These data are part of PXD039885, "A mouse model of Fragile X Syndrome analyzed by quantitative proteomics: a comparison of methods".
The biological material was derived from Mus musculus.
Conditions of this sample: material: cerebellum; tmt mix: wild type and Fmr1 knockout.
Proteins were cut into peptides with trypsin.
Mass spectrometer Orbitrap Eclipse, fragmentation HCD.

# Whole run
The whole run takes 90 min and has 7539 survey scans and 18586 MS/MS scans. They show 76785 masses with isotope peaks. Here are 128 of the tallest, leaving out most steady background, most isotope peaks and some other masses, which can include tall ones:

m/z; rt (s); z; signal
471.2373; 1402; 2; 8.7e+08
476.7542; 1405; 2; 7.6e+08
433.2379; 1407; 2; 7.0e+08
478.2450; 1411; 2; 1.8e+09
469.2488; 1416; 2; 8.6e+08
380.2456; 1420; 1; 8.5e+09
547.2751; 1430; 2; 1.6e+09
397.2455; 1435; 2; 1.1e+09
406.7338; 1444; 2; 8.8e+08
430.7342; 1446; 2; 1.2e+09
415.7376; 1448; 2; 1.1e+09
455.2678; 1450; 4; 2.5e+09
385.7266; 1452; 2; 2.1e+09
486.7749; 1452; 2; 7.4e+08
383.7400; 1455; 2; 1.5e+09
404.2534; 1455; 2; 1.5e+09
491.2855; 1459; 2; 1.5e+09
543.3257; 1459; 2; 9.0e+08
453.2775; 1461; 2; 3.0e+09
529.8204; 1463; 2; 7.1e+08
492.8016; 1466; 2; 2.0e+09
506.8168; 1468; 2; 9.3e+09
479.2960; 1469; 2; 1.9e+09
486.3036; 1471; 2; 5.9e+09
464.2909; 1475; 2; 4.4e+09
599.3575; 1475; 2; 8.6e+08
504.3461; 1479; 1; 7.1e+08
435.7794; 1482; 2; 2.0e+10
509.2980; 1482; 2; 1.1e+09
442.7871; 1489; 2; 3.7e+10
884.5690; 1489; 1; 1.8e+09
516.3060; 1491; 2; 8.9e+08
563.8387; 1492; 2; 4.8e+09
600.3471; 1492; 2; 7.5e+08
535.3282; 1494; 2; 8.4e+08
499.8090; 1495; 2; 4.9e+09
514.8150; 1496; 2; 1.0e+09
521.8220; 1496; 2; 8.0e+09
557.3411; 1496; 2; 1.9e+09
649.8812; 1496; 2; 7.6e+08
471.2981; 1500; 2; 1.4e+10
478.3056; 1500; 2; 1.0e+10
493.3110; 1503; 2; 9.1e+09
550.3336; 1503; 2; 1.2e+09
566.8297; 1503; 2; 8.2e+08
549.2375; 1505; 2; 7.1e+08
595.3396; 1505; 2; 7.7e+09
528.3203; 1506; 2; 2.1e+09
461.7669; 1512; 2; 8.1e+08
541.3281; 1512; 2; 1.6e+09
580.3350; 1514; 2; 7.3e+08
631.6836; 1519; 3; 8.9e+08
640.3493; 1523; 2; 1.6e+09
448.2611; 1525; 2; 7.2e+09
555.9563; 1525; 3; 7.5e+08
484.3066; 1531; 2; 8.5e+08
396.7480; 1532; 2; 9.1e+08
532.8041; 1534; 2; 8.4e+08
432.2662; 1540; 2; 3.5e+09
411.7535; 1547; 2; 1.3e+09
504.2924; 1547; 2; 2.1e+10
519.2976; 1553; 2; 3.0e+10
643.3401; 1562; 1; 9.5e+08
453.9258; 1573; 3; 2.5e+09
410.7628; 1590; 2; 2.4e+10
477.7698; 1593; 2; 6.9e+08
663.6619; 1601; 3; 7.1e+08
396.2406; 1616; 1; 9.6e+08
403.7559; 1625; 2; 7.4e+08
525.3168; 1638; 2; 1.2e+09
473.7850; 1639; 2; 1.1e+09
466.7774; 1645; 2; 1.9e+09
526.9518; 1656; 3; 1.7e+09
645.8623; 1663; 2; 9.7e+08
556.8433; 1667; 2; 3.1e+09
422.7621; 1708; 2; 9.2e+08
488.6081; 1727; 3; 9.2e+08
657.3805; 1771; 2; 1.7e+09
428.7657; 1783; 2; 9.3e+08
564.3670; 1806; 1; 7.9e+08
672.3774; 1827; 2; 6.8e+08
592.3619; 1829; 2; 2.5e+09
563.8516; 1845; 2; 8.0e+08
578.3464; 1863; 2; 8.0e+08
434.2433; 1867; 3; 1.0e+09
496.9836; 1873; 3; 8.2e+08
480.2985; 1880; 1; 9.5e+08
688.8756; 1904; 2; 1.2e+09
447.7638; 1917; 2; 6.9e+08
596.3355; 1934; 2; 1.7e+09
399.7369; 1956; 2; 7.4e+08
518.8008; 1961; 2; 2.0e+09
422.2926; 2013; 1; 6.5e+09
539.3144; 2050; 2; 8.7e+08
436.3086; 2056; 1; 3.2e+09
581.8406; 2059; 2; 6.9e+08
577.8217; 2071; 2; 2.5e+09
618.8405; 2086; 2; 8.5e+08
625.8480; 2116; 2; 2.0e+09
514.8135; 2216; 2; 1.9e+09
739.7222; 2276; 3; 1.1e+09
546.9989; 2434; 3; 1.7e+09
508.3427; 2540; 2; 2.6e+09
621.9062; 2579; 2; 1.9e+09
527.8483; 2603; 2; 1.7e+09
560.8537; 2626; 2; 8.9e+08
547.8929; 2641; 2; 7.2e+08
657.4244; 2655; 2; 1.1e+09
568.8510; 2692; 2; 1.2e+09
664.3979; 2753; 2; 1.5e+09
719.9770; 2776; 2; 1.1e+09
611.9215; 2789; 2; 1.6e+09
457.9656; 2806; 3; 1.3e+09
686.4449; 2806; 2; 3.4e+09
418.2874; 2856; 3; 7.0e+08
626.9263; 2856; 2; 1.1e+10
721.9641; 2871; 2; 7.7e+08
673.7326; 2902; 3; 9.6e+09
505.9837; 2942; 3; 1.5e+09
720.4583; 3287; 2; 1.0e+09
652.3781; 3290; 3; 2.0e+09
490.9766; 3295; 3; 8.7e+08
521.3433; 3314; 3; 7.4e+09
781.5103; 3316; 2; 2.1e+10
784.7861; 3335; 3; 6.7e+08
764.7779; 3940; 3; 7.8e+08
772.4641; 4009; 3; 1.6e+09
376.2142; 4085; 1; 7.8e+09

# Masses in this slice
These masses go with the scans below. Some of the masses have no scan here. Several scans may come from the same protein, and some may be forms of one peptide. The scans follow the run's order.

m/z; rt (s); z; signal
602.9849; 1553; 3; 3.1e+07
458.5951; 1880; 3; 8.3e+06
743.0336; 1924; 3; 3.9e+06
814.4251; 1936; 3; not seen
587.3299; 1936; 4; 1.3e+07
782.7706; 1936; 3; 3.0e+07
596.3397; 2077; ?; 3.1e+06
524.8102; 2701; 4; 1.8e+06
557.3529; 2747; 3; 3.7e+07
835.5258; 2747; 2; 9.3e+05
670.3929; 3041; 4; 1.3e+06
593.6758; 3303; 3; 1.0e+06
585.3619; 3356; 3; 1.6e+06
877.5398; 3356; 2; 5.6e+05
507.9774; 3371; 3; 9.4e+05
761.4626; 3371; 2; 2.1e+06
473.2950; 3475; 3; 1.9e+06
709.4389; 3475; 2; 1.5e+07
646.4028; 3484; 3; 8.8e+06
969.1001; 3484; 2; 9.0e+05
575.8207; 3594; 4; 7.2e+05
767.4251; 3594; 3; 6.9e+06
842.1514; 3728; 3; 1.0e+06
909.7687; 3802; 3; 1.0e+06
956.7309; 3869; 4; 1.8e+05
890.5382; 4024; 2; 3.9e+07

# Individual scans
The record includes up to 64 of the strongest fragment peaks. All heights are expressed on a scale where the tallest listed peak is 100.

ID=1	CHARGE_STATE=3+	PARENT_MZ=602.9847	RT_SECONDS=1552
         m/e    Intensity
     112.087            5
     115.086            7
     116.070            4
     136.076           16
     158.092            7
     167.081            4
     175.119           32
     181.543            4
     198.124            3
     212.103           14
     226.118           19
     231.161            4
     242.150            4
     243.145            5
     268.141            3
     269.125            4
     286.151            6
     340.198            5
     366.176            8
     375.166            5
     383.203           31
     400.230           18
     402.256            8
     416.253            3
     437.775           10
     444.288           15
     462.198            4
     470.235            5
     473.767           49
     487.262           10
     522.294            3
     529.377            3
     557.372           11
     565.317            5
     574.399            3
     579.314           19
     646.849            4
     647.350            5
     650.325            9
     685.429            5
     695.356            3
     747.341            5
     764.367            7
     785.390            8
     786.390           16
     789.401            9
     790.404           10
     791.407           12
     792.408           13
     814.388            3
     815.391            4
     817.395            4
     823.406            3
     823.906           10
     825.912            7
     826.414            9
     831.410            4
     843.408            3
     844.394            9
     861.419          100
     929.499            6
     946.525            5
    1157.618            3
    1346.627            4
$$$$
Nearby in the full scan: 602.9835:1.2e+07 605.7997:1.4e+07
Explained peaks:
| m/z | ion |
|---|---|
| 861.419 | y(7) |
| 473.767 | b(5) 2+ |
| 175.119 | y(1) |
| 383.203 | y(3)-NH3 |
| 579.314 | b(7) 2+ |
| 226.118 | int. PQ |
| 400.230 | y(3) |
| 136.076 | immonium Y |
| 212.103 | int. PN |
| 557.372 | b(2)-NH3 |
| 487.262 | y(4) |
| 844.394 | y(7)-NH3 |
| 650.325 | y(5) |
| 764.367 | y(6) |
| 158.092 | y(1)-NH3 |
| 286.151 | y(2)-NH3 |
| 929.499 | b(5)-NH3 |
| 470.235 | y(4)-NH3 |
| 685.429 | b(3)-NH3 |
| 112.087 | immonium R-NH3 |
| 375.166 | int. PNY |
| 946.525 | b(5) |
| 747.341 | y(6)-NH3 |
| 462.198 | int. PNYS |
| 231.161 | b(1) 2+ |
| 242.150 | int. LQ |
| 1346.627 | y(11) |
| 843.408 | y(7)-H2O |
| 1157.618 | b(7) |
| 522.294 | b(6) 2+ |
| 695.356 | b(9)-H2O 2+ |
| 574.399 | b(2) |
| 198.124 | int. PQ-CO |
| 416.253 | b(4) 2+ |
Peptide: (tmtpro)-RLQEDPNYSPQR, probability 99%
Protein: Large proline-rich protein BAG6 (Bag6, Q9Z1R2)

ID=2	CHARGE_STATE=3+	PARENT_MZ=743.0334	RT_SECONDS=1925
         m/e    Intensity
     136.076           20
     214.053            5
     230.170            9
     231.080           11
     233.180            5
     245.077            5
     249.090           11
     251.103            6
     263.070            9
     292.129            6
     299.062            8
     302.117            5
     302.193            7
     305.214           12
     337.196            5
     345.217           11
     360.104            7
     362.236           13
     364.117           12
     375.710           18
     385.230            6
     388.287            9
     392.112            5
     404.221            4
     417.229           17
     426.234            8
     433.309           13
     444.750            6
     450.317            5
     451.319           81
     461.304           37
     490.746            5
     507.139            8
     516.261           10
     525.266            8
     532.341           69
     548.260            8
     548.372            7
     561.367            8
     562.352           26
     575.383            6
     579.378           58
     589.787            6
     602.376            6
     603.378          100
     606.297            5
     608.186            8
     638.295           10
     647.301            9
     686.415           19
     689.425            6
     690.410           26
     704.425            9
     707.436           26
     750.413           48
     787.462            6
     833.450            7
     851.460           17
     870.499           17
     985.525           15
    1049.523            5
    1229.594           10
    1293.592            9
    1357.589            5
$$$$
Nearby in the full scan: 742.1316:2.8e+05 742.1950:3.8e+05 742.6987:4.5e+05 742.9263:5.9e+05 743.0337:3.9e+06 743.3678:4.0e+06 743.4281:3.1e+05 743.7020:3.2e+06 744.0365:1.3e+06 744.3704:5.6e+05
Explained peaks:
| m/z | ion |
|---|---|
| 603.378 | b(4) |
| 451.319 | y(1) |
| 532.341 | b(3) |
| 579.378 | y(2) |
| 750.413 | b(5) |
| 461.304 | b(2) |
| 707.436 | y(3) |
| 562.352 | y(2)-NH3 |
| 690.410 | y(3)-NH3 |
| 136.076 | immonium Y |
| 686.415 | b(5)-CH4SO |
| 870.499 | y(4) |
| 851.460 | b(6) |
| 985.525 | y(5) |
| 362.236 | b(1) |
| 433.309 | a(2) |
| 364.117 | int. TM(ox)D |
| 305.214 | cleaved tag |
| 249.090 | int. M(ox)T |
| 231.080 | int. M(ox)T-H2O |
| 1229.594 | y(7) |
| 263.070 | int. M(ox)D |
| 1293.592 | b(10)-CH4SO |
| 561.367 | y(2)-H2O |
| 507.139 | int. M(ox)DED |
| 833.450 | b(6)-H2O |
| 360.104 | int. DED |
| 575.383 | a(4) |
| 689.425 | y(3)-H2O |
| 292.129 | int. YQ |
| 787.462 | b(6)-CH4SO |
| 245.077 | int. DE |
| 1049.523 | b(8)-CH4SO |
| 1357.589 | b(10) |
| 392.112 | int. M(ox)DE |
| 606.297 | y(7)-H2O 2+ |
Peptide: (tmtpro)-GVAAM(ox)TM(ox)DEDYQQK(tmtpro), probability 99%
Protein: Intermembrane lipid transfer protein VPS13A (Vps13a, Q5H8C4)

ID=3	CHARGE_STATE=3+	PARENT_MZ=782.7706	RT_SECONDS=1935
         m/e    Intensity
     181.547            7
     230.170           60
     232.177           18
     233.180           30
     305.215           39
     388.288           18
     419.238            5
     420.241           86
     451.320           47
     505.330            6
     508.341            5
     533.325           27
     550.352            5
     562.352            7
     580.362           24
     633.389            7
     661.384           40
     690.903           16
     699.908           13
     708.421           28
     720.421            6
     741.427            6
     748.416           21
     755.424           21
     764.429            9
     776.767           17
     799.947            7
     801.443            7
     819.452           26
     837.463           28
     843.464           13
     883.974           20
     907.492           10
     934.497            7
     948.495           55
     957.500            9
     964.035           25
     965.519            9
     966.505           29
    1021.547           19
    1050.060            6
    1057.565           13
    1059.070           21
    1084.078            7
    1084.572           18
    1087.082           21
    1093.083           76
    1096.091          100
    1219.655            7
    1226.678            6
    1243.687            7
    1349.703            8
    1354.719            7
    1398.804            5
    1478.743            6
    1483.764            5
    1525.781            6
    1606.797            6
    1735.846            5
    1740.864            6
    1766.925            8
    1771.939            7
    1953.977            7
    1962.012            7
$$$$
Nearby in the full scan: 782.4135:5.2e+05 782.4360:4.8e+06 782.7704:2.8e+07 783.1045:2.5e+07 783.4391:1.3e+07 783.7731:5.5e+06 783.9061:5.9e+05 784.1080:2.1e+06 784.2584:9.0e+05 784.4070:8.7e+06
Explained peaks:
| m/z | ion |
|---|---|
| 420.241 | b(1) |
| 948.495 | b(6) |
| 451.320 | y(1) |
| 661.384 | b(3) |
| 305.215 | cleaved tag |
| 966.505 | y(5) |
| 708.421 | y(3) |
| 837.463 | y(4) |
| 533.325 | b(2) |
| 819.452 | b(5) |
| 964.035 | y(11) 2+ |
| 580.362 | y(2) |
| 748.416 | b(4) |
| 755.424 | b(8) 2+ |
| 883.974 | b(10) 2+ |
| 776.767 | precursor-H2O 3+ |
| 690.903 | b(7) 2+ |
| 843.464 | y(9) 2+ |
| 699.908 | y(6) 2+ |
| 907.492 | y(10) 2+ |
| 764.429 | y(7) 2+ |
| 1766.925 | b(10) |
| 633.389 | a(3) |
| 799.947 | y(8) 2+ |
| 562.352 | y(2)-H2O |
| 801.443 | b(5)-H2O |
| 505.330 | a(2) |
| 720.421 | a(4) |
| 1398.804 | y(6) |
| 419.238 | y(4) 2+ |
Peptide: (tmtpro)-DLQSAEK(tmtpro)EEQEK(tmtpro), probability 99%
Protein: Synaptotagmin-1 (Syt1, P46096)

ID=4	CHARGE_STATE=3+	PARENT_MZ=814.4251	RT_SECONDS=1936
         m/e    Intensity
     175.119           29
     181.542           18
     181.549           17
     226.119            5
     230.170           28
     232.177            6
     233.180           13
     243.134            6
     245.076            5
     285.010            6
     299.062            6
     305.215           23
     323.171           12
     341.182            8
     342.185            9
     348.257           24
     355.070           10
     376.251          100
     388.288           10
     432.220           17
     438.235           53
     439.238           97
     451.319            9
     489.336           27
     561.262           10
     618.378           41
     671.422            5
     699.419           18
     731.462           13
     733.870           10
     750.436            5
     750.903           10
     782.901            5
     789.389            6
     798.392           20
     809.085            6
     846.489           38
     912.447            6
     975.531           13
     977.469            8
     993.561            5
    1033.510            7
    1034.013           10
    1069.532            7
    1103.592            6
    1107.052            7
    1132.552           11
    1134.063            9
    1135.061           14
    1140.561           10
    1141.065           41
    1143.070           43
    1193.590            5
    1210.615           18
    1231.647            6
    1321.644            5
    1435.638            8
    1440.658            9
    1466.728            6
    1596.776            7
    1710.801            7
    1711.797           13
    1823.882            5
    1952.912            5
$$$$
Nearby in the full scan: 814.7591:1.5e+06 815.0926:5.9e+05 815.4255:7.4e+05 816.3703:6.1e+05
Explained peaks:
| m/z | ion |
|---|---|
| 376.251 | b(1) |
| 618.378 | b(3) |
| 846.489 | b(5) |
| 175.119 | y(1) |
| 489.336 | b(2) |
| 348.257 | a(1) |
| 305.215 | cleaved tag |
| 798.392 | y(10) 2+ |
| 1210.615 | y(7) |
| 432.220 | y(3) |
| 731.462 | b(4) |
| 1711.797 | y(11) isotope |
| 975.531 | b(6) |
| 733.870 | y(9) 2+ |
| 561.262 | y(4) |
| 1034.013 | y(14) 2+ isotope |
| 1033.510 | y(14) 2+ |
| 1710.801 | y(11) |
| 912.447 | y(12) 2+ |
| 1103.592 | b(7) |
| 1466.728 | y(9) |
| 1231.647 | b(8) |
| 789.389 | y(10)-H2O 2+ |
| 243.134 | int. IE |
| 1823.882 | y(12) |
| 1193.590 | y(7)-NH3 |
| 245.076 | int. DE |
| 993.561 | y(5) |
| 1321.644 | y(8)-NH3 |
| 1952.912 | y(13) |
Peptide: (tmtpro)-AIEIDEQQGC(cam)K(tmtpro)EQER, probability 99%
Protein: FGFR1 oncogene partner 2 homolog (Fgfr1op2, Q9CRA9)

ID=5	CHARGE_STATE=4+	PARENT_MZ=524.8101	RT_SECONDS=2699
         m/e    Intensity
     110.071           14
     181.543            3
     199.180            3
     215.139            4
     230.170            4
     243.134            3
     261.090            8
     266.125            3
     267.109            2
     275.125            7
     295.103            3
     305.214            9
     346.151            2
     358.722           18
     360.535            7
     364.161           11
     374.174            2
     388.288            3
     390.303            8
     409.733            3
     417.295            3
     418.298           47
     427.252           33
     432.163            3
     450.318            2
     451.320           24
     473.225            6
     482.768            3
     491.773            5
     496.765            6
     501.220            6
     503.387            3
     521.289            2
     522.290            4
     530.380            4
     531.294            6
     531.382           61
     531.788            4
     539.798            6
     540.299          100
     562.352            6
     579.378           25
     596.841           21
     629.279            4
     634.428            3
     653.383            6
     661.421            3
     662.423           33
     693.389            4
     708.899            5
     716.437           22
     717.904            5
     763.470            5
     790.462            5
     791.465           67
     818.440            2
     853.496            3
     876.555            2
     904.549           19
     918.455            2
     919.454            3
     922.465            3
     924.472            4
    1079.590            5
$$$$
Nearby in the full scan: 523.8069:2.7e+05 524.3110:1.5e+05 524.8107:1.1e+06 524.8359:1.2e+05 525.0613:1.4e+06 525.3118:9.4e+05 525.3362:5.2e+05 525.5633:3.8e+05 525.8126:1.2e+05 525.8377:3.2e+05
Explained peaks:
| m/z | ion |
|---|---|
| 540.299 | y(6) 2+ |
| 791.465 | b(4) |
| 531.382 | b(2) |
| 418.298 | b(1) |
| 662.423 | b(3) |
| 427.252 | y(4) 2+ |
| 579.378 | y(2) |
| 451.320 | y(1) |
| 716.437 | y(3) |
| 596.841 | y(7) 2+ |
| 904.549 | b(5) |
| 358.722 | y(3) 2+ |
| 110.071 | immonium H |
| 364.161 | int. PEH |
| 305.214 | cleaved tag |
| 390.303 | a(1) |
| 261.090 | int. ME |
| 360.535 | y(6) 3+ |
| 275.125 | int. HH |
| 562.352 | y(2)-NH3 |
| 501.220 | int. PEHH |
| 531.294 | y(6)-H2O 2+ |
| 653.383 | y(8) 2+ |
| 491.773 | y(5) 2+ |
| 1079.590 | y(6) |
| 763.470 | a(4) |
| 717.904 | y(9) 2+ |
| 708.899 | y(9)-H2O 2+ |
| 215.139 | int. EI-CO |
| 531.788 | y(6)-NH3 2+ |
| 629.279 | int. PEHHQ |
| 503.387 | a(2) |
| 634.428 | a(3) |
| 482.768 | y(5)-H2O 2+ |
| 243.134 | int. EI |
| 853.496 | y(4) |
| 266.125 | int. HQ |
| 267.109 | int. EH |
| 374.174 | int. LME |
| 346.151 | int. PEH-H2O |
| 876.555 | a(5) |
Peptide: (tmtpro)-LLMEIIPEHHQK(tmtpro), probability 99%
Protein: Exocyst complex component 7 (Exoc7, O35250)

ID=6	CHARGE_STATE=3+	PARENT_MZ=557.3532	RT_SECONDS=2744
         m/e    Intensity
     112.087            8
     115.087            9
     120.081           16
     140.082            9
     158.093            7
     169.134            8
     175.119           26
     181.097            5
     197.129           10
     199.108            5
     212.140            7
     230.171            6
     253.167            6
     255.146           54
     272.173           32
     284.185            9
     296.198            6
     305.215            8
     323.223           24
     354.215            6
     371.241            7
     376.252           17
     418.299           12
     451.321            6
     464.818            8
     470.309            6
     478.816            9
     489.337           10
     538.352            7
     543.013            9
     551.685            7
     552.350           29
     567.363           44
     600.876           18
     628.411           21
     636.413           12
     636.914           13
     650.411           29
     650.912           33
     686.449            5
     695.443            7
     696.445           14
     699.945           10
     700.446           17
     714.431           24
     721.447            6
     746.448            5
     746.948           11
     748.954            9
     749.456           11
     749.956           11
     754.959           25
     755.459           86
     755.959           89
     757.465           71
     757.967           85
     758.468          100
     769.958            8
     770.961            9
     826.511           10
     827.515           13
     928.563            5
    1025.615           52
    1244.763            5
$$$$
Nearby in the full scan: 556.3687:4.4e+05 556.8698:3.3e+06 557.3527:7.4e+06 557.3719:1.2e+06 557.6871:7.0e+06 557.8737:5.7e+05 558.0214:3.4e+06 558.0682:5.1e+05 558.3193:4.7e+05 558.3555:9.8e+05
Explained peaks:
| m/z | ion |
|---|---|
| 255.146 | y(2)-NH3 |
| 1025.615 | y(9) |
| 567.363 | y(5) |
| 650.912 | b(9) 2+ isotope |
| 272.173 | y(2) |
| 650.411 | b(9) 2+ |
| 552.350 | b(7) 2+ |
| 175.119 | y(1) |
| 323.223 | b(3) 2+ |
| 714.431 | y(6) |
| 628.411 | b(3)-NH3 |
| 600.876 | b(8) 2+ |
| 700.446 | b(10) 2+ isotope |
| 376.252 | b(1) |
| 120.081 | immonium F |
| 827.515 | y(7) |
| 699.945 | b(10) 2+ |
| 489.337 | b(2) |
| 826.511 | b(5)-NH3 |
| 284.185 | y(5) 2+ |
| 478.816 | b(6) 2+ |
| 112.087 | immonium R-NH3 |
| 305.215 | cleaved tag |
| 371.241 | y(3) |
| 158.093 | y(1)-NH3 |
| 354.215 | y(3)-NH3 |
| 470.309 | y(4) |
| 296.198 | int. PVV |
| 928.563 | y(8) |
Peptide: (tmtpro)-ALRPTIFPVVPR, probability 99%
Protein: Long-chain-fatty-acid--CoA ligase 6 (Acsl6, Q91WC3)

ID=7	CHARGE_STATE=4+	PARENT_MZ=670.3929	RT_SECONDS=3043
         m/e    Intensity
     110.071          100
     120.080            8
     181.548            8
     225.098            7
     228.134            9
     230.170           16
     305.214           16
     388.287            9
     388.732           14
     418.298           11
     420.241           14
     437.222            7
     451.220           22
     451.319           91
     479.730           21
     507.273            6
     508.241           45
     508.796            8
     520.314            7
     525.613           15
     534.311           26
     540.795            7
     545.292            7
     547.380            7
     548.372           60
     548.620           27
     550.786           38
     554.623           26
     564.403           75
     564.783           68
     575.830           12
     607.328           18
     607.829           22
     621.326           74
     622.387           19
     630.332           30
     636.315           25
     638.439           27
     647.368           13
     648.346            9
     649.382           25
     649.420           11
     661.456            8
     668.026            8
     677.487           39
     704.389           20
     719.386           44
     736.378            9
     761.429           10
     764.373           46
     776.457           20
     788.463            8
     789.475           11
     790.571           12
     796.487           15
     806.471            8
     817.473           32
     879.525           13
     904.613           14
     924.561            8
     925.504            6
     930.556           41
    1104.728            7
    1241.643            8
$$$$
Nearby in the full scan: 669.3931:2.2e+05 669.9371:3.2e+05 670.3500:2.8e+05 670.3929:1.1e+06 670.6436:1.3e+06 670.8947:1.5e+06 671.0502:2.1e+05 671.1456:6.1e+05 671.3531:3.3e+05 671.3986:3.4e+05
Explained peaks:
| m/z | ion |
|---|---|
| 110.071 | immonium H |
| 451.319 | y(1) |
| 564.403 | y(2) |
| 621.326 | b(9) 2+ |
| 564.783 | b(8) 2+ |
| 764.373 | b(4) |
| 508.241 | b(7) 2+ |
| 719.386 | b(11) 2+ |
| 677.487 | y(3) |
| 630.332 | b(15) 3+ |
| 554.623 | b(13) 3+ |
| 636.315 | b(3) |
| 451.220 | b(5) 2+ |
| 479.730 | b(6) 2+ |
| 305.214 | cleaved tag |
| 525.613 | b(12) 3+ |
| 904.613 | y(5) |
| 420.241 | b(1) |
| 790.571 | y(4) |
| 736.378 | a(4) |
| 648.346 | int. PVHSLN |
| 228.134 | int. LN |
| 668.026 | b(16) 3+ |
| 1241.643 | b(9) |
| 225.098 | int. HS |
| 547.380 | y(2)-NH3 |
| 1104.728 | y(7) |
| 507.273 | b(2) |
Peptide: (tmtpro)-DSEQHGGLIPVHSLNLLLK(tmtpro), probability 99%
Protein: Intermembrane lipid transfer protein VPS13A (Vps13a, Q5H8C4)
Probable second peptide in the scan: (tmtpro)-GAVDGILHM(ox)FTPK(tmtpro), 3+, precursor 670.72. Ions: y(2) 548.372, b(4) 647.368, y(3) 649.420, b(5) 704.389, y(4) 796.487, b(6) 817.473, b(7) 930.556

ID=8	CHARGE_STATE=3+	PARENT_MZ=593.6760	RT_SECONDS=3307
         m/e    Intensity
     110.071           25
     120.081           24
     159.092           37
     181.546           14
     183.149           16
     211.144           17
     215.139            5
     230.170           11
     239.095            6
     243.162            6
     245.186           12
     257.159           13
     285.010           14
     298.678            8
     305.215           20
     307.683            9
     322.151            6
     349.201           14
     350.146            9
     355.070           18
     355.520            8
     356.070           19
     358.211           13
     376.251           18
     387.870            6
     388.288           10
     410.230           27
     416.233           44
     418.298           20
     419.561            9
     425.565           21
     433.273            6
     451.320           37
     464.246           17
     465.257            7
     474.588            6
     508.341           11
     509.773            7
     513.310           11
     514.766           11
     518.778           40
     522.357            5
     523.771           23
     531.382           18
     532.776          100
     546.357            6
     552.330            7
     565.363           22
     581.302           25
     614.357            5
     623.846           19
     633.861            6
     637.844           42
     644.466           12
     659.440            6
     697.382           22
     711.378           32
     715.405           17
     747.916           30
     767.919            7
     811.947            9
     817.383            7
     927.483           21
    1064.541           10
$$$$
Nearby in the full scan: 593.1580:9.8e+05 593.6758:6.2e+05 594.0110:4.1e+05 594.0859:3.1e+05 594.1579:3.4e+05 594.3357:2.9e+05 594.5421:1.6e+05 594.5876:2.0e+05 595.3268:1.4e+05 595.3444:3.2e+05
Explained peaks:
| m/z | ion |
|---|---|
| 532.776 | b(7) 2+ |
| 637.844 | b(9) 2+ |
| 711.378 | b(10) 2+ |
| 581.302 | b(8) 2+ |
| 110.071 | immonium H |
| 120.081 | immonium F |
| 523.771 | b(7)-H2O 2+ |
| 927.483 | b(6) |
| 305.215 | cleaved tag |
| 376.251 | b(1) |
| 211.144 | int. PL |
| 715.405 | b(4) |
| 464.246 | b(6) 2+ |
| 183.149 | int. PL-CO |
| 349.201 | b(4)-H2O 2+ |
| 257.159 | b(2) 2+ |
| 358.211 | b(4) 2+ |
| 245.186 | y(2) |
| 513.310 | b(2) |
| 1064.541 | b(7) |
| 350.146 | int. PDH |
| 307.683 | b(3) 2+ |
| 298.678 | b(3)-H2O 2+ |
| 767.919 | b(11) 2+ |
| 633.861 | y(11) 2+ |
| 614.357 | b(3) |
Peptide: (tmtpro)-AHTTPDHPLFLLL, probability 99%
Protein: Disco-interacting protein 2 homolog A (Dip2a, Q8BWT5)

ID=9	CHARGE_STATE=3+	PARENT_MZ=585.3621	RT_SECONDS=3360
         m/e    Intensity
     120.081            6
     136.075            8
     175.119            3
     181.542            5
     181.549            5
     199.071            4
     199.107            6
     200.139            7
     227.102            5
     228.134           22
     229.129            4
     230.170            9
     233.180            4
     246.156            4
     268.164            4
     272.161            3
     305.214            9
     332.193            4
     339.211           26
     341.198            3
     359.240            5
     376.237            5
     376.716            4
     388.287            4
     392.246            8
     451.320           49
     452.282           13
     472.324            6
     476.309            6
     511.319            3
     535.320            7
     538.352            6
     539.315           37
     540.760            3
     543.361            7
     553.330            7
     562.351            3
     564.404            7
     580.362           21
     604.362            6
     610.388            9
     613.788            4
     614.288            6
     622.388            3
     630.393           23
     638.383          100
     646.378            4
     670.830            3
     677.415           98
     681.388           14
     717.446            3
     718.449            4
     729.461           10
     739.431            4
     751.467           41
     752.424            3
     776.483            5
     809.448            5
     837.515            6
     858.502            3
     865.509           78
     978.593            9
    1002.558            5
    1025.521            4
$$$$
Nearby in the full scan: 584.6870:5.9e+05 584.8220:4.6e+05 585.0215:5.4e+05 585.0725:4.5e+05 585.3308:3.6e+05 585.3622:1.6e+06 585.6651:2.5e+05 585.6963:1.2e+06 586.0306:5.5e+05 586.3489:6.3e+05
Explained peaks:
| m/z | ion |
|---|---|
| 638.383 | b(3) |
| 677.415 | y(3) |
| 865.509 | b(5) |
| 451.320 | y(1) |
| 751.467 | b(4) |
| 539.315 | b(2) |
| 339.211 | y(3) 2+ |
| 228.134 | int. IN |
| 580.362 | y(2) |
| 610.388 | a(3) |
| 978.593 | b(6) |
| 305.214 | cleaved tag |
| 392.246 | b(1) |
| 200.139 | int. IN-CO |
| 199.107 | int. PE-CO |
| 120.081 | immonium F |
| 837.515 | a(5) |
| 776.483 | y(4) |
| 227.102 | int. PE |
| 511.319 | a(2) |
| 562.351 | y(2)-H2O |
Peptide: (tmtpro)-SFVINIVPEK(tmtpro), probability 99%
Protein: Intermembrane lipid transfer protein VPS13A (Vps13a, Q5H8C4)

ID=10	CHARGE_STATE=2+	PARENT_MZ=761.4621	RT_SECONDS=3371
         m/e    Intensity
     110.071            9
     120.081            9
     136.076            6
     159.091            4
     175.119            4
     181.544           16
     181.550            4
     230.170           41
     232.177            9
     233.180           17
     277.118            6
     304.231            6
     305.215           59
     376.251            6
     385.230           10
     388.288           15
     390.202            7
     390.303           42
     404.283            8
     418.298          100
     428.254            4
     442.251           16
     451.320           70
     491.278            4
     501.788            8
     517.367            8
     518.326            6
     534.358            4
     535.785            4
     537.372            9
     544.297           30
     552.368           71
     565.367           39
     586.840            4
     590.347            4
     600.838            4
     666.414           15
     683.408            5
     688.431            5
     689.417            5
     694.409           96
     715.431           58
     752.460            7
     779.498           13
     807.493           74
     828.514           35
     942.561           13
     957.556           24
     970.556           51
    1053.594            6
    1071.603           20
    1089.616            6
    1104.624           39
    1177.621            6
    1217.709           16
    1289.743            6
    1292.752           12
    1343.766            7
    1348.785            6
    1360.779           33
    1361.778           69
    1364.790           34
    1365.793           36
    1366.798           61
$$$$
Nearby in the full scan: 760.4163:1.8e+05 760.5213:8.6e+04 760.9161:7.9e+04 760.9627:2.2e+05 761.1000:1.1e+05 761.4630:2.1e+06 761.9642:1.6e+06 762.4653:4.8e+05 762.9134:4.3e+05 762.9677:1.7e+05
Explained peaks:
| m/z | ion |
|---|---|
| 418.298 | b(1) |
| 694.409 | b(3) |
| 807.493 | b(4) |
| 552.368 | y(2) |
| 451.320 | y(1) |
| 305.215 | cleaved tag |
| 715.431 | y(3) |
| 970.556 | b(5) |
| 390.303 | a(1) |
| 1104.624 | y(6) |
| 565.367 | b(2) |
| 828.514 | y(4) |
| 957.556 | y(5) |
| 1071.603 | b(6) |
| 666.414 | a(3) |
| 779.498 | a(4) |
| 942.561 | a(5) |
| 120.081 | immonium F |
| 537.372 | a(2) |
| 752.460 | precursor-H2O 2+ |
| 390.202 | int. FEL |
| 136.076 | immonium Y |
| 1053.594 | b(6)-H2O |
| 277.118 | int. FE |
| 534.358 | y(2)-H2O |
Peptide: (tmtpro)-LFELYTK(tmtpro), probability 99%
Protein: Putative E3 ubiquitin-protein ligase UBR7 (Ubr7, Q8BU04)

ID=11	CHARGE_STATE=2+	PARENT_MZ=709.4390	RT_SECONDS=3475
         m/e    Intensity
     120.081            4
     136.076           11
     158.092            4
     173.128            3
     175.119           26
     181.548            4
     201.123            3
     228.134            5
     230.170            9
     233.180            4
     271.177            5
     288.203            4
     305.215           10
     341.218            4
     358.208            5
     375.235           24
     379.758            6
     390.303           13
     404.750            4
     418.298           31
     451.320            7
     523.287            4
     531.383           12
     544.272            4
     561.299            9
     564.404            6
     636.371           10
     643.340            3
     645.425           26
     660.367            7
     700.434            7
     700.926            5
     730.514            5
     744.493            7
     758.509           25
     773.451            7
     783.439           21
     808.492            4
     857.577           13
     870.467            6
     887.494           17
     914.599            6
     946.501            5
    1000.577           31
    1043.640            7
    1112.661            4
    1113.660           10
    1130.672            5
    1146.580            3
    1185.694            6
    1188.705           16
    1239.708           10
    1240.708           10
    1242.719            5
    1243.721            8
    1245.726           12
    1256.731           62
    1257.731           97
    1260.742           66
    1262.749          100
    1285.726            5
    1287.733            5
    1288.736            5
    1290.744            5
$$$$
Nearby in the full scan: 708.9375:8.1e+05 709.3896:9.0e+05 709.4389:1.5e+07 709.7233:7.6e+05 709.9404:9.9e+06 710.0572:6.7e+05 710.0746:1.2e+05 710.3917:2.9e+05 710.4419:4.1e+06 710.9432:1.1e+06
Explained peaks:
| m/z | ion |
|---|---|
| 1000.577 | y(9) |
| 418.298 | b(1) |
| 175.119 | y(1) |
| 645.425 | b(3) |
| 758.509 | b(4) |
| 375.235 | y(3) |
| 887.494 | y(8) |
| 390.303 | a(1) |
| 857.577 | b(5) |
| 531.383 | b(2) |
| 305.215 | cleaved tag |
| 561.299 | y(5) |
| 660.367 | y(6) |
| 1043.640 | b(7) |
| 773.451 | y(7) |
| 700.434 | precursor-H2O 2+ |
| 914.599 | b(6) |
| 870.467 | y(8)-NH3 |
| 358.208 | y(3)-NH3 |
| 700.926 | precursor-NH3 2+ |
| 1130.672 | b(8) |
| 271.177 | y(2)-NH3 |
| 730.514 | a(4) |
| 158.092 | y(1)-NH3 |
| 288.203 | y(2) |
| 544.272 | y(5)-NH3 |
| 341.218 | int. INL |
| 1112.661 | b(8)-H2O |
| 643.340 | y(6)-NH3 |
Peptide: (tmtpro)-LINLVGESLR, probability 99%
Protein: Large proline-rich protein BAG6 (Bag6, Q9Z1R2)

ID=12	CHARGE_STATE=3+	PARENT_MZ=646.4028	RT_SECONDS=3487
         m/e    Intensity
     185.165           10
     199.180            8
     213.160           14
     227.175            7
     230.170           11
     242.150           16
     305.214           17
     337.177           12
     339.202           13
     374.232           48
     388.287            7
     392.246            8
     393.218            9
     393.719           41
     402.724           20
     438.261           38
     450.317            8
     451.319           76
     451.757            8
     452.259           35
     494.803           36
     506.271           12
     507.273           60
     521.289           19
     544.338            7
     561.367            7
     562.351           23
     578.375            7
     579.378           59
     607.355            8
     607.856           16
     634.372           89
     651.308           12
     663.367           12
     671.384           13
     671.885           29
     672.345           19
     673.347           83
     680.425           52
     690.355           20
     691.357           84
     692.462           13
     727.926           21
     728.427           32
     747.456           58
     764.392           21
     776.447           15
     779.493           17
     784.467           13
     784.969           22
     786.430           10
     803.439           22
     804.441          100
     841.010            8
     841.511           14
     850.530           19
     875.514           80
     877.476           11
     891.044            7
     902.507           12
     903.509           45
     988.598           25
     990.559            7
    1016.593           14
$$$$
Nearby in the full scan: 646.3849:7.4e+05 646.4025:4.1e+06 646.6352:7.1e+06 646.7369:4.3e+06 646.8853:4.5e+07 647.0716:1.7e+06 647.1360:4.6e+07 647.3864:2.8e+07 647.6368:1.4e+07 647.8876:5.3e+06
Explained peaks:
| m/z | ion |
|---|---|
| 634.372 | b(3) |
| 875.514 | b(5) |
| 451.319 | y(1) |
| 579.378 | y(2) |
| 747.456 | b(4) |
| 680.425 | y(3) |
| 988.598 | b(6) |
| 562.351 | y(2)-NH3 |
| 521.289 | b(2) |
| 850.530 | y(5) |
| 779.493 | y(4) |
| 305.214 | cleaved tag |
| 392.246 | b(1) |
| 561.367 | y(2)-H2O |
Peptide: (tmtpro)-SELIQLVAVTQK(tmtpro), probability 99%
Protein: Exocyst complex component 7 (Exoc7, O35250)

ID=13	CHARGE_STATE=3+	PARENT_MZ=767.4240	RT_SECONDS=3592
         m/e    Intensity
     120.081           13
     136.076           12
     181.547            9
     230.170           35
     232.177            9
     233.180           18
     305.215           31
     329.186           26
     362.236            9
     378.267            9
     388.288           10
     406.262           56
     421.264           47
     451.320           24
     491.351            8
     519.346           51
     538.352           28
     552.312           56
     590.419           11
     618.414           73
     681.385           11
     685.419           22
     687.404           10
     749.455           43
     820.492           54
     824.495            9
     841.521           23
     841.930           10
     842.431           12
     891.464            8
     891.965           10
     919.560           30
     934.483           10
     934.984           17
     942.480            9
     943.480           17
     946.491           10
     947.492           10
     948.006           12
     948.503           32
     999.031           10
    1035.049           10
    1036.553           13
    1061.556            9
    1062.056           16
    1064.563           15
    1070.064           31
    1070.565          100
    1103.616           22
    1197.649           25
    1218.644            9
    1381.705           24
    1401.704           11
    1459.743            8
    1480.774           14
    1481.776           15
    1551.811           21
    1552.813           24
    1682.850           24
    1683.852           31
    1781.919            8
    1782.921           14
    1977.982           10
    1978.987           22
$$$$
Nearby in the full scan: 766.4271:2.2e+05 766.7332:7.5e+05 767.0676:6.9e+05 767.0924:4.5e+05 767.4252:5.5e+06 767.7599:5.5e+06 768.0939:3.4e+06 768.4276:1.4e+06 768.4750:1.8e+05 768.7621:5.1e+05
Explained peaks:
| m/z | ion |
|---|---|
| 618.414 | b(3) |
| 552.312 | y(6) 2+ |
| 406.262 | b(1) |
| 820.492 | b(5) |
| 519.346 | b(2) |
| 421.264 | y(4) 2+ |
| 749.455 | b(4) |
| 305.215 | cleaved tag |
| 1683.852 | y(11) isotope |
| 919.560 | b(6) |
| 538.352 | y(2) |
| 1197.649 | b(8) |
| 1682.850 | y(11) |
| 1381.705 | y(8) |
| 451.320 | y(1) |
| 1552.813 | y(10) isotope |
| 841.521 | y(4) |
| 1103.616 | y(6) |
| 685.419 | y(3) |
| 1551.811 | y(10) |
| 1481.776 | y(9) isotope |
| 1782.921 | y(12) isotope |
| 1480.774 | y(9) |
| 120.081 | immonium F |
| 948.006 | y(13) 2+ |
| 842.431 | y(11) 2+ isotope |
| 136.076 | immonium Y |
| 590.419 | a(3) |
| 841.930 | y(11) 2+ |
| 891.965 | y(12) 2+ isotope |
| 1218.644 | y(7) |
| 378.267 | a(1) |
| 824.495 | y(4)-NH3 |
| 1459.743 | b(10) |
| 491.351 | a(2) |
| 1781.919 | y(12) |
| 891.464 | y(12) 2+ |
Peptide: (tmtpro)-TLVMAVYDFDRFSK(tmtpro), probability 99%
Protein: Synaptotagmin-1 (Syt1, P46096)

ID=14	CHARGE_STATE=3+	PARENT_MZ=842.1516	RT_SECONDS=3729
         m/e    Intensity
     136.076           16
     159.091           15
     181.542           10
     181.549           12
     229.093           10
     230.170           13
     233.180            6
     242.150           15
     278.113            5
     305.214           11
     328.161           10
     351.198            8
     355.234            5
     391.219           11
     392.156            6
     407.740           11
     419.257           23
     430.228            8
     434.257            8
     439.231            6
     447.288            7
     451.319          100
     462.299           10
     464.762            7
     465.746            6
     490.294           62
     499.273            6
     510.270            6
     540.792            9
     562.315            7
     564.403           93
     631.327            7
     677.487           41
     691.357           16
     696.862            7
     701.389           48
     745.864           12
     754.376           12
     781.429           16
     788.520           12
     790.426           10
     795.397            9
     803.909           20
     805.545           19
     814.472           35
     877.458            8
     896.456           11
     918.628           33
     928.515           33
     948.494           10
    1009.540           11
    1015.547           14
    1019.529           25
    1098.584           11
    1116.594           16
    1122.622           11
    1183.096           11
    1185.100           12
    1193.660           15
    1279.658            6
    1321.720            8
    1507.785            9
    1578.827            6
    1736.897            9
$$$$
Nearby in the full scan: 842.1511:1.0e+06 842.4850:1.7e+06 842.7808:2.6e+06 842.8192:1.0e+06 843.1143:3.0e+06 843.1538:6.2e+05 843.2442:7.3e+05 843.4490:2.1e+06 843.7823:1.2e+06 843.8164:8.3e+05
Explained peaks:
| m/z | ion |
|---|---|
| 451.319 | y(1) |
| 564.403 | y(2) |
| 490.294 | b(2) |
| 701.389 | b(4) |
| 677.487 | y(3) |
| 814.472 | b(5) |
| 928.515 | b(6) |
| 918.628 | y(5) |
| 419.257 | b(1) |
| 805.545 | y(4) |
| 1116.594 | b(8) |
| 136.076 | immonium Y |
| 242.150 | int. LQ |
| 1015.547 | b(7) |
| 788.520 | y(4)-NH3 |
| 305.214 | cleaved tag |
| 1098.584 | b(8)-H2O |
| 328.161 | int. NNV |
| 229.093 | int. NN |
| 462.299 | a(2) |
| 439.231 | int. PNLN |
| 1279.658 | b(9) |
| 392.156 | int. YNN |
| 278.113 | int. YN |
| 355.234 | int. LQL |
Peptide: (tmtpro)-NAPNLNSTYNNVLQLIK(tmtpro), probability 99%
Protein: Intermembrane lipid transfer protein VPS13A (Vps13a, Q5H8C4)

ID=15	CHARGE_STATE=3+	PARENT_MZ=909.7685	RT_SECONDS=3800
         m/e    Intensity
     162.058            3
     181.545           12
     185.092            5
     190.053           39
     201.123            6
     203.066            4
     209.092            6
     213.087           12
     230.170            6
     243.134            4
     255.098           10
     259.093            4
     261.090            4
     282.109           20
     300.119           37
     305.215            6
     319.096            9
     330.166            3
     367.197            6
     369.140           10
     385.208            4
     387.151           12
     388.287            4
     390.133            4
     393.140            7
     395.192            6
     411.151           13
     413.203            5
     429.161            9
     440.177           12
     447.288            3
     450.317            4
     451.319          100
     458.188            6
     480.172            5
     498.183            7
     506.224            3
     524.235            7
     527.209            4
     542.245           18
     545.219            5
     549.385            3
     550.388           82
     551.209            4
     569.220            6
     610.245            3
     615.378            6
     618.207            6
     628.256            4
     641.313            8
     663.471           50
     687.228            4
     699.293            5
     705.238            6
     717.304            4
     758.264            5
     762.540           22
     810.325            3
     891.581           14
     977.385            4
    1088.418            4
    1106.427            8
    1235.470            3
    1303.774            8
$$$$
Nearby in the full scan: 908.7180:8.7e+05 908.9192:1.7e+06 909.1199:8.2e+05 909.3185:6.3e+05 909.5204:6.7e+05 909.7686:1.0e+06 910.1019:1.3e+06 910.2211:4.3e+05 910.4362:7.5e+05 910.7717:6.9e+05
Explained peaks:
| m/z | ion |
|---|---|
| 451.319 | y(1) |
| 550.388 | y(2) |
| 663.471 | y(3) |
| 190.053 | b(1) |
| 300.119 | int. PSD |
| 762.540 | y(4) |
| 282.109 | int. PSD-H2O |
| 542.245 | int. PDSLE |
| 891.581 | y(5) |
| 387.151 | int. PSDS |
| 213.087 | int. PD |
| 255.098 | b(2)-CH4SO |
| 319.096 | b(2) |
| 429.161 | int. EPSD |
| 1303.774 | y(9) |
| 641.313 | int. PDSLEV |
| 458.188 | int. PSDSA |
| 305.215 | cleaved tag |
| 618.207 | b(5) |
| 705.238 | b(6) |
| 201.123 | int. SL |
| 758.264 | b(7)-H2O |
| 185.092 | int. PS |
| 413.203 | int. PDSL |
| 545.219 | int. PSDSAS |
| 203.066 | int. SD |
| 259.093 | int. EE |
| 261.090 | int. ME |
| 687.228 | b(6)-H2O |
| 390.133 | int. MEE |
| 243.134 | int. LE |
| 162.058 | a(1) |
| 330.166 | int. SLE |
Peptide: (ac)-M(ox)EPSDSASTAMEEPDSLEVLVK(tmtpro), probability 90%
Protein: Large proline-rich protein BAG6 (Bag6, Q9Z1R2)

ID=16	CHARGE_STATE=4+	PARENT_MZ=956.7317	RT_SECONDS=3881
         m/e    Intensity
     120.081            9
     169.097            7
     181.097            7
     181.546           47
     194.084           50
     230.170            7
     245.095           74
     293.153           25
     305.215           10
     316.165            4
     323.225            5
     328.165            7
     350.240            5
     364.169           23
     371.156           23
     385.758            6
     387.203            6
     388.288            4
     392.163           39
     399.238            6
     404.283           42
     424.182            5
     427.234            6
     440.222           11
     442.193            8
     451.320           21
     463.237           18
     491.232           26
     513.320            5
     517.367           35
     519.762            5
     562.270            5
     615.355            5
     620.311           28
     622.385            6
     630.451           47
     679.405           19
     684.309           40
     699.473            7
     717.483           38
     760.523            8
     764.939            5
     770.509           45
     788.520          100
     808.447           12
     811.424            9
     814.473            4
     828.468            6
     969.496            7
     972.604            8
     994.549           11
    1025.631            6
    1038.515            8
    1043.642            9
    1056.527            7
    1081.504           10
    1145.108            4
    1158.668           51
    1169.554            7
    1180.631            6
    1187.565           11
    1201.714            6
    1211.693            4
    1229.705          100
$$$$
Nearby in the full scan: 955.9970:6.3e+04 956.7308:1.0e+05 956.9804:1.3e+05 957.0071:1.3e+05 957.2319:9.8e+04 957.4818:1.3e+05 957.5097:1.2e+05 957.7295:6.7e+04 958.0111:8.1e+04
Explained peaks:
| m/z | ion |
|---|---|
| 451.320 | y(1) |
| 679.405 | y(4) |
| 808.447 | y(5) |
| 994.549 | y(7) |
| 1187.565 | b(9) |
| 305.215 | cleaved tag |
| 120.081 | immonium F |
| 811.424 | b(5) |
| 1038.515 | b(8)-H2O |
| 969.496 | b(7) |
| 1056.527 | b(8) |
| 1169.554 | b(9)-H2O |
| 622.385 | y(3) |
| 1180.631 | y(8) |
Peptide: (tmtpro)-ASYGQSASMPAFAGAMSLAGAQGNLWSVEGGNK(tmtpro), probability 90%
Protein: Prenylcysteine oxidase 1-like (Pcyox1l, Q8C7K6)

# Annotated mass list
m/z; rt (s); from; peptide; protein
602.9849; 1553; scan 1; (tmtpro)-RLQEDPNYSPQR; Bag6
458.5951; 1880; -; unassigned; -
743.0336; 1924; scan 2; (tmtpro)-GVAAM(ox)TM(ox)DEDYQQK(tmtpro); Vps13a
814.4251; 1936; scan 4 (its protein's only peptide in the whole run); (tmtpro)-AIEIDEQQGC(cam)K(tmtpro)EQER; Fgfr1op2 (rests on one peptide)
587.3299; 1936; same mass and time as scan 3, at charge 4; (tmtpro)-DLQSAEK(tmtpro)EEQEK(tmtpro); Syt1
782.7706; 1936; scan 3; (tmtpro)-DLQSAEK(tmtpro)EEQEK(tmtpro); Syt1
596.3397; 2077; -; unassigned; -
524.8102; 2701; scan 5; (tmtpro)-LLMEIIPEHHQK(tmtpro); Exoc7
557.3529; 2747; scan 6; (tmtpro)-ALRPTIFPVVPR; Acsl6
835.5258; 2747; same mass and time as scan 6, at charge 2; (tmtpro)-ALRPTIFPVVPR; Acsl6
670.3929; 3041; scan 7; (tmtpro)-DSEQHGGLIPVHSLNLLLK(tmtpro); Vps13a
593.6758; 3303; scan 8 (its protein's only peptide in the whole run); (tmtpro)-AHTTPDHPLFLLL; Dip2a (rests on one peptide)
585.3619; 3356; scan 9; (tmtpro)-SFVINIVPEK(tmtpro); Vps13a
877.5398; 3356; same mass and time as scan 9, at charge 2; (tmtpro)-SFVINIVPEK(tmtpro); Vps13a
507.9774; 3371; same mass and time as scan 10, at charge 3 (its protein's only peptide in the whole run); (tmtpro)-LFELYTK(tmtpro); Ubr7 (rests on one peptide)
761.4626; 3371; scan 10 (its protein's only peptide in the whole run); (tmtpro)-LFELYTK(tmtpro); Ubr7 (rests on one peptide)
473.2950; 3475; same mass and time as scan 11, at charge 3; (tmtpro)-LINLVGESLR; Bag6
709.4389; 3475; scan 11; (tmtpro)-LINLVGESLR; Bag6
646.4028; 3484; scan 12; (tmtpro)-SELIQLVAVTQK(tmtpro); Exoc7
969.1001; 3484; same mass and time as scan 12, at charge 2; (tmtpro)-SELIQLVAVTQK(tmtpro); Exoc7
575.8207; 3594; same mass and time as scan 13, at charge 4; (tmtpro)-TLVMAVYDFDRFSK(tmtpro); Syt1
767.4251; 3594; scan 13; (tmtpro)-TLVMAVYDFDRFSK(tmtpro); Syt1
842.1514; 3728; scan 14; (tmtpro)-NAPNLNSTYNNVLQLIK(tmtpro); Vps13a
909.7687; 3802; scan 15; (ac)-M(ox)EPSDSASTAMEEPDSLEVLVK(tmtpro); Bag6
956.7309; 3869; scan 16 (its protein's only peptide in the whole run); (tmtpro)-ASYGQSASMPAFAGAMSLAGAQGNLWSVEGGNK(tmtpro); Pcyox1l (rests on one peptide)
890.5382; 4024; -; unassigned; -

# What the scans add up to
- Scans 1, 11 and 15: 3 peptides of Large proline-rich protein BAG6 (Bag6, Q9Z1R2). These scans cover residues 1-22, 323-332 and 1131-1142 of its 1154 residues.
- Scans 2, 7, 9 and 14: 4 peptides of Intermembrane lipid transfer protein VPS13A (Vps13a, Q5H8C4). These scans cover residues 968-984, 2069-2078, 2783-2801 and 2923-2936 of its 3166 residues.
- Scans 3 and 13: 2 peptides of Synaptotagmin-1 (Syt1, P46096). These scans cover residues 223-236 and 261-272 of its 421 residues.
- Scans 5 and 12: 2 peptides of Exocyst complex component 7 (Exoc7, O35250). These scans cover residues 330-341 and 553-564 of its 697 residues.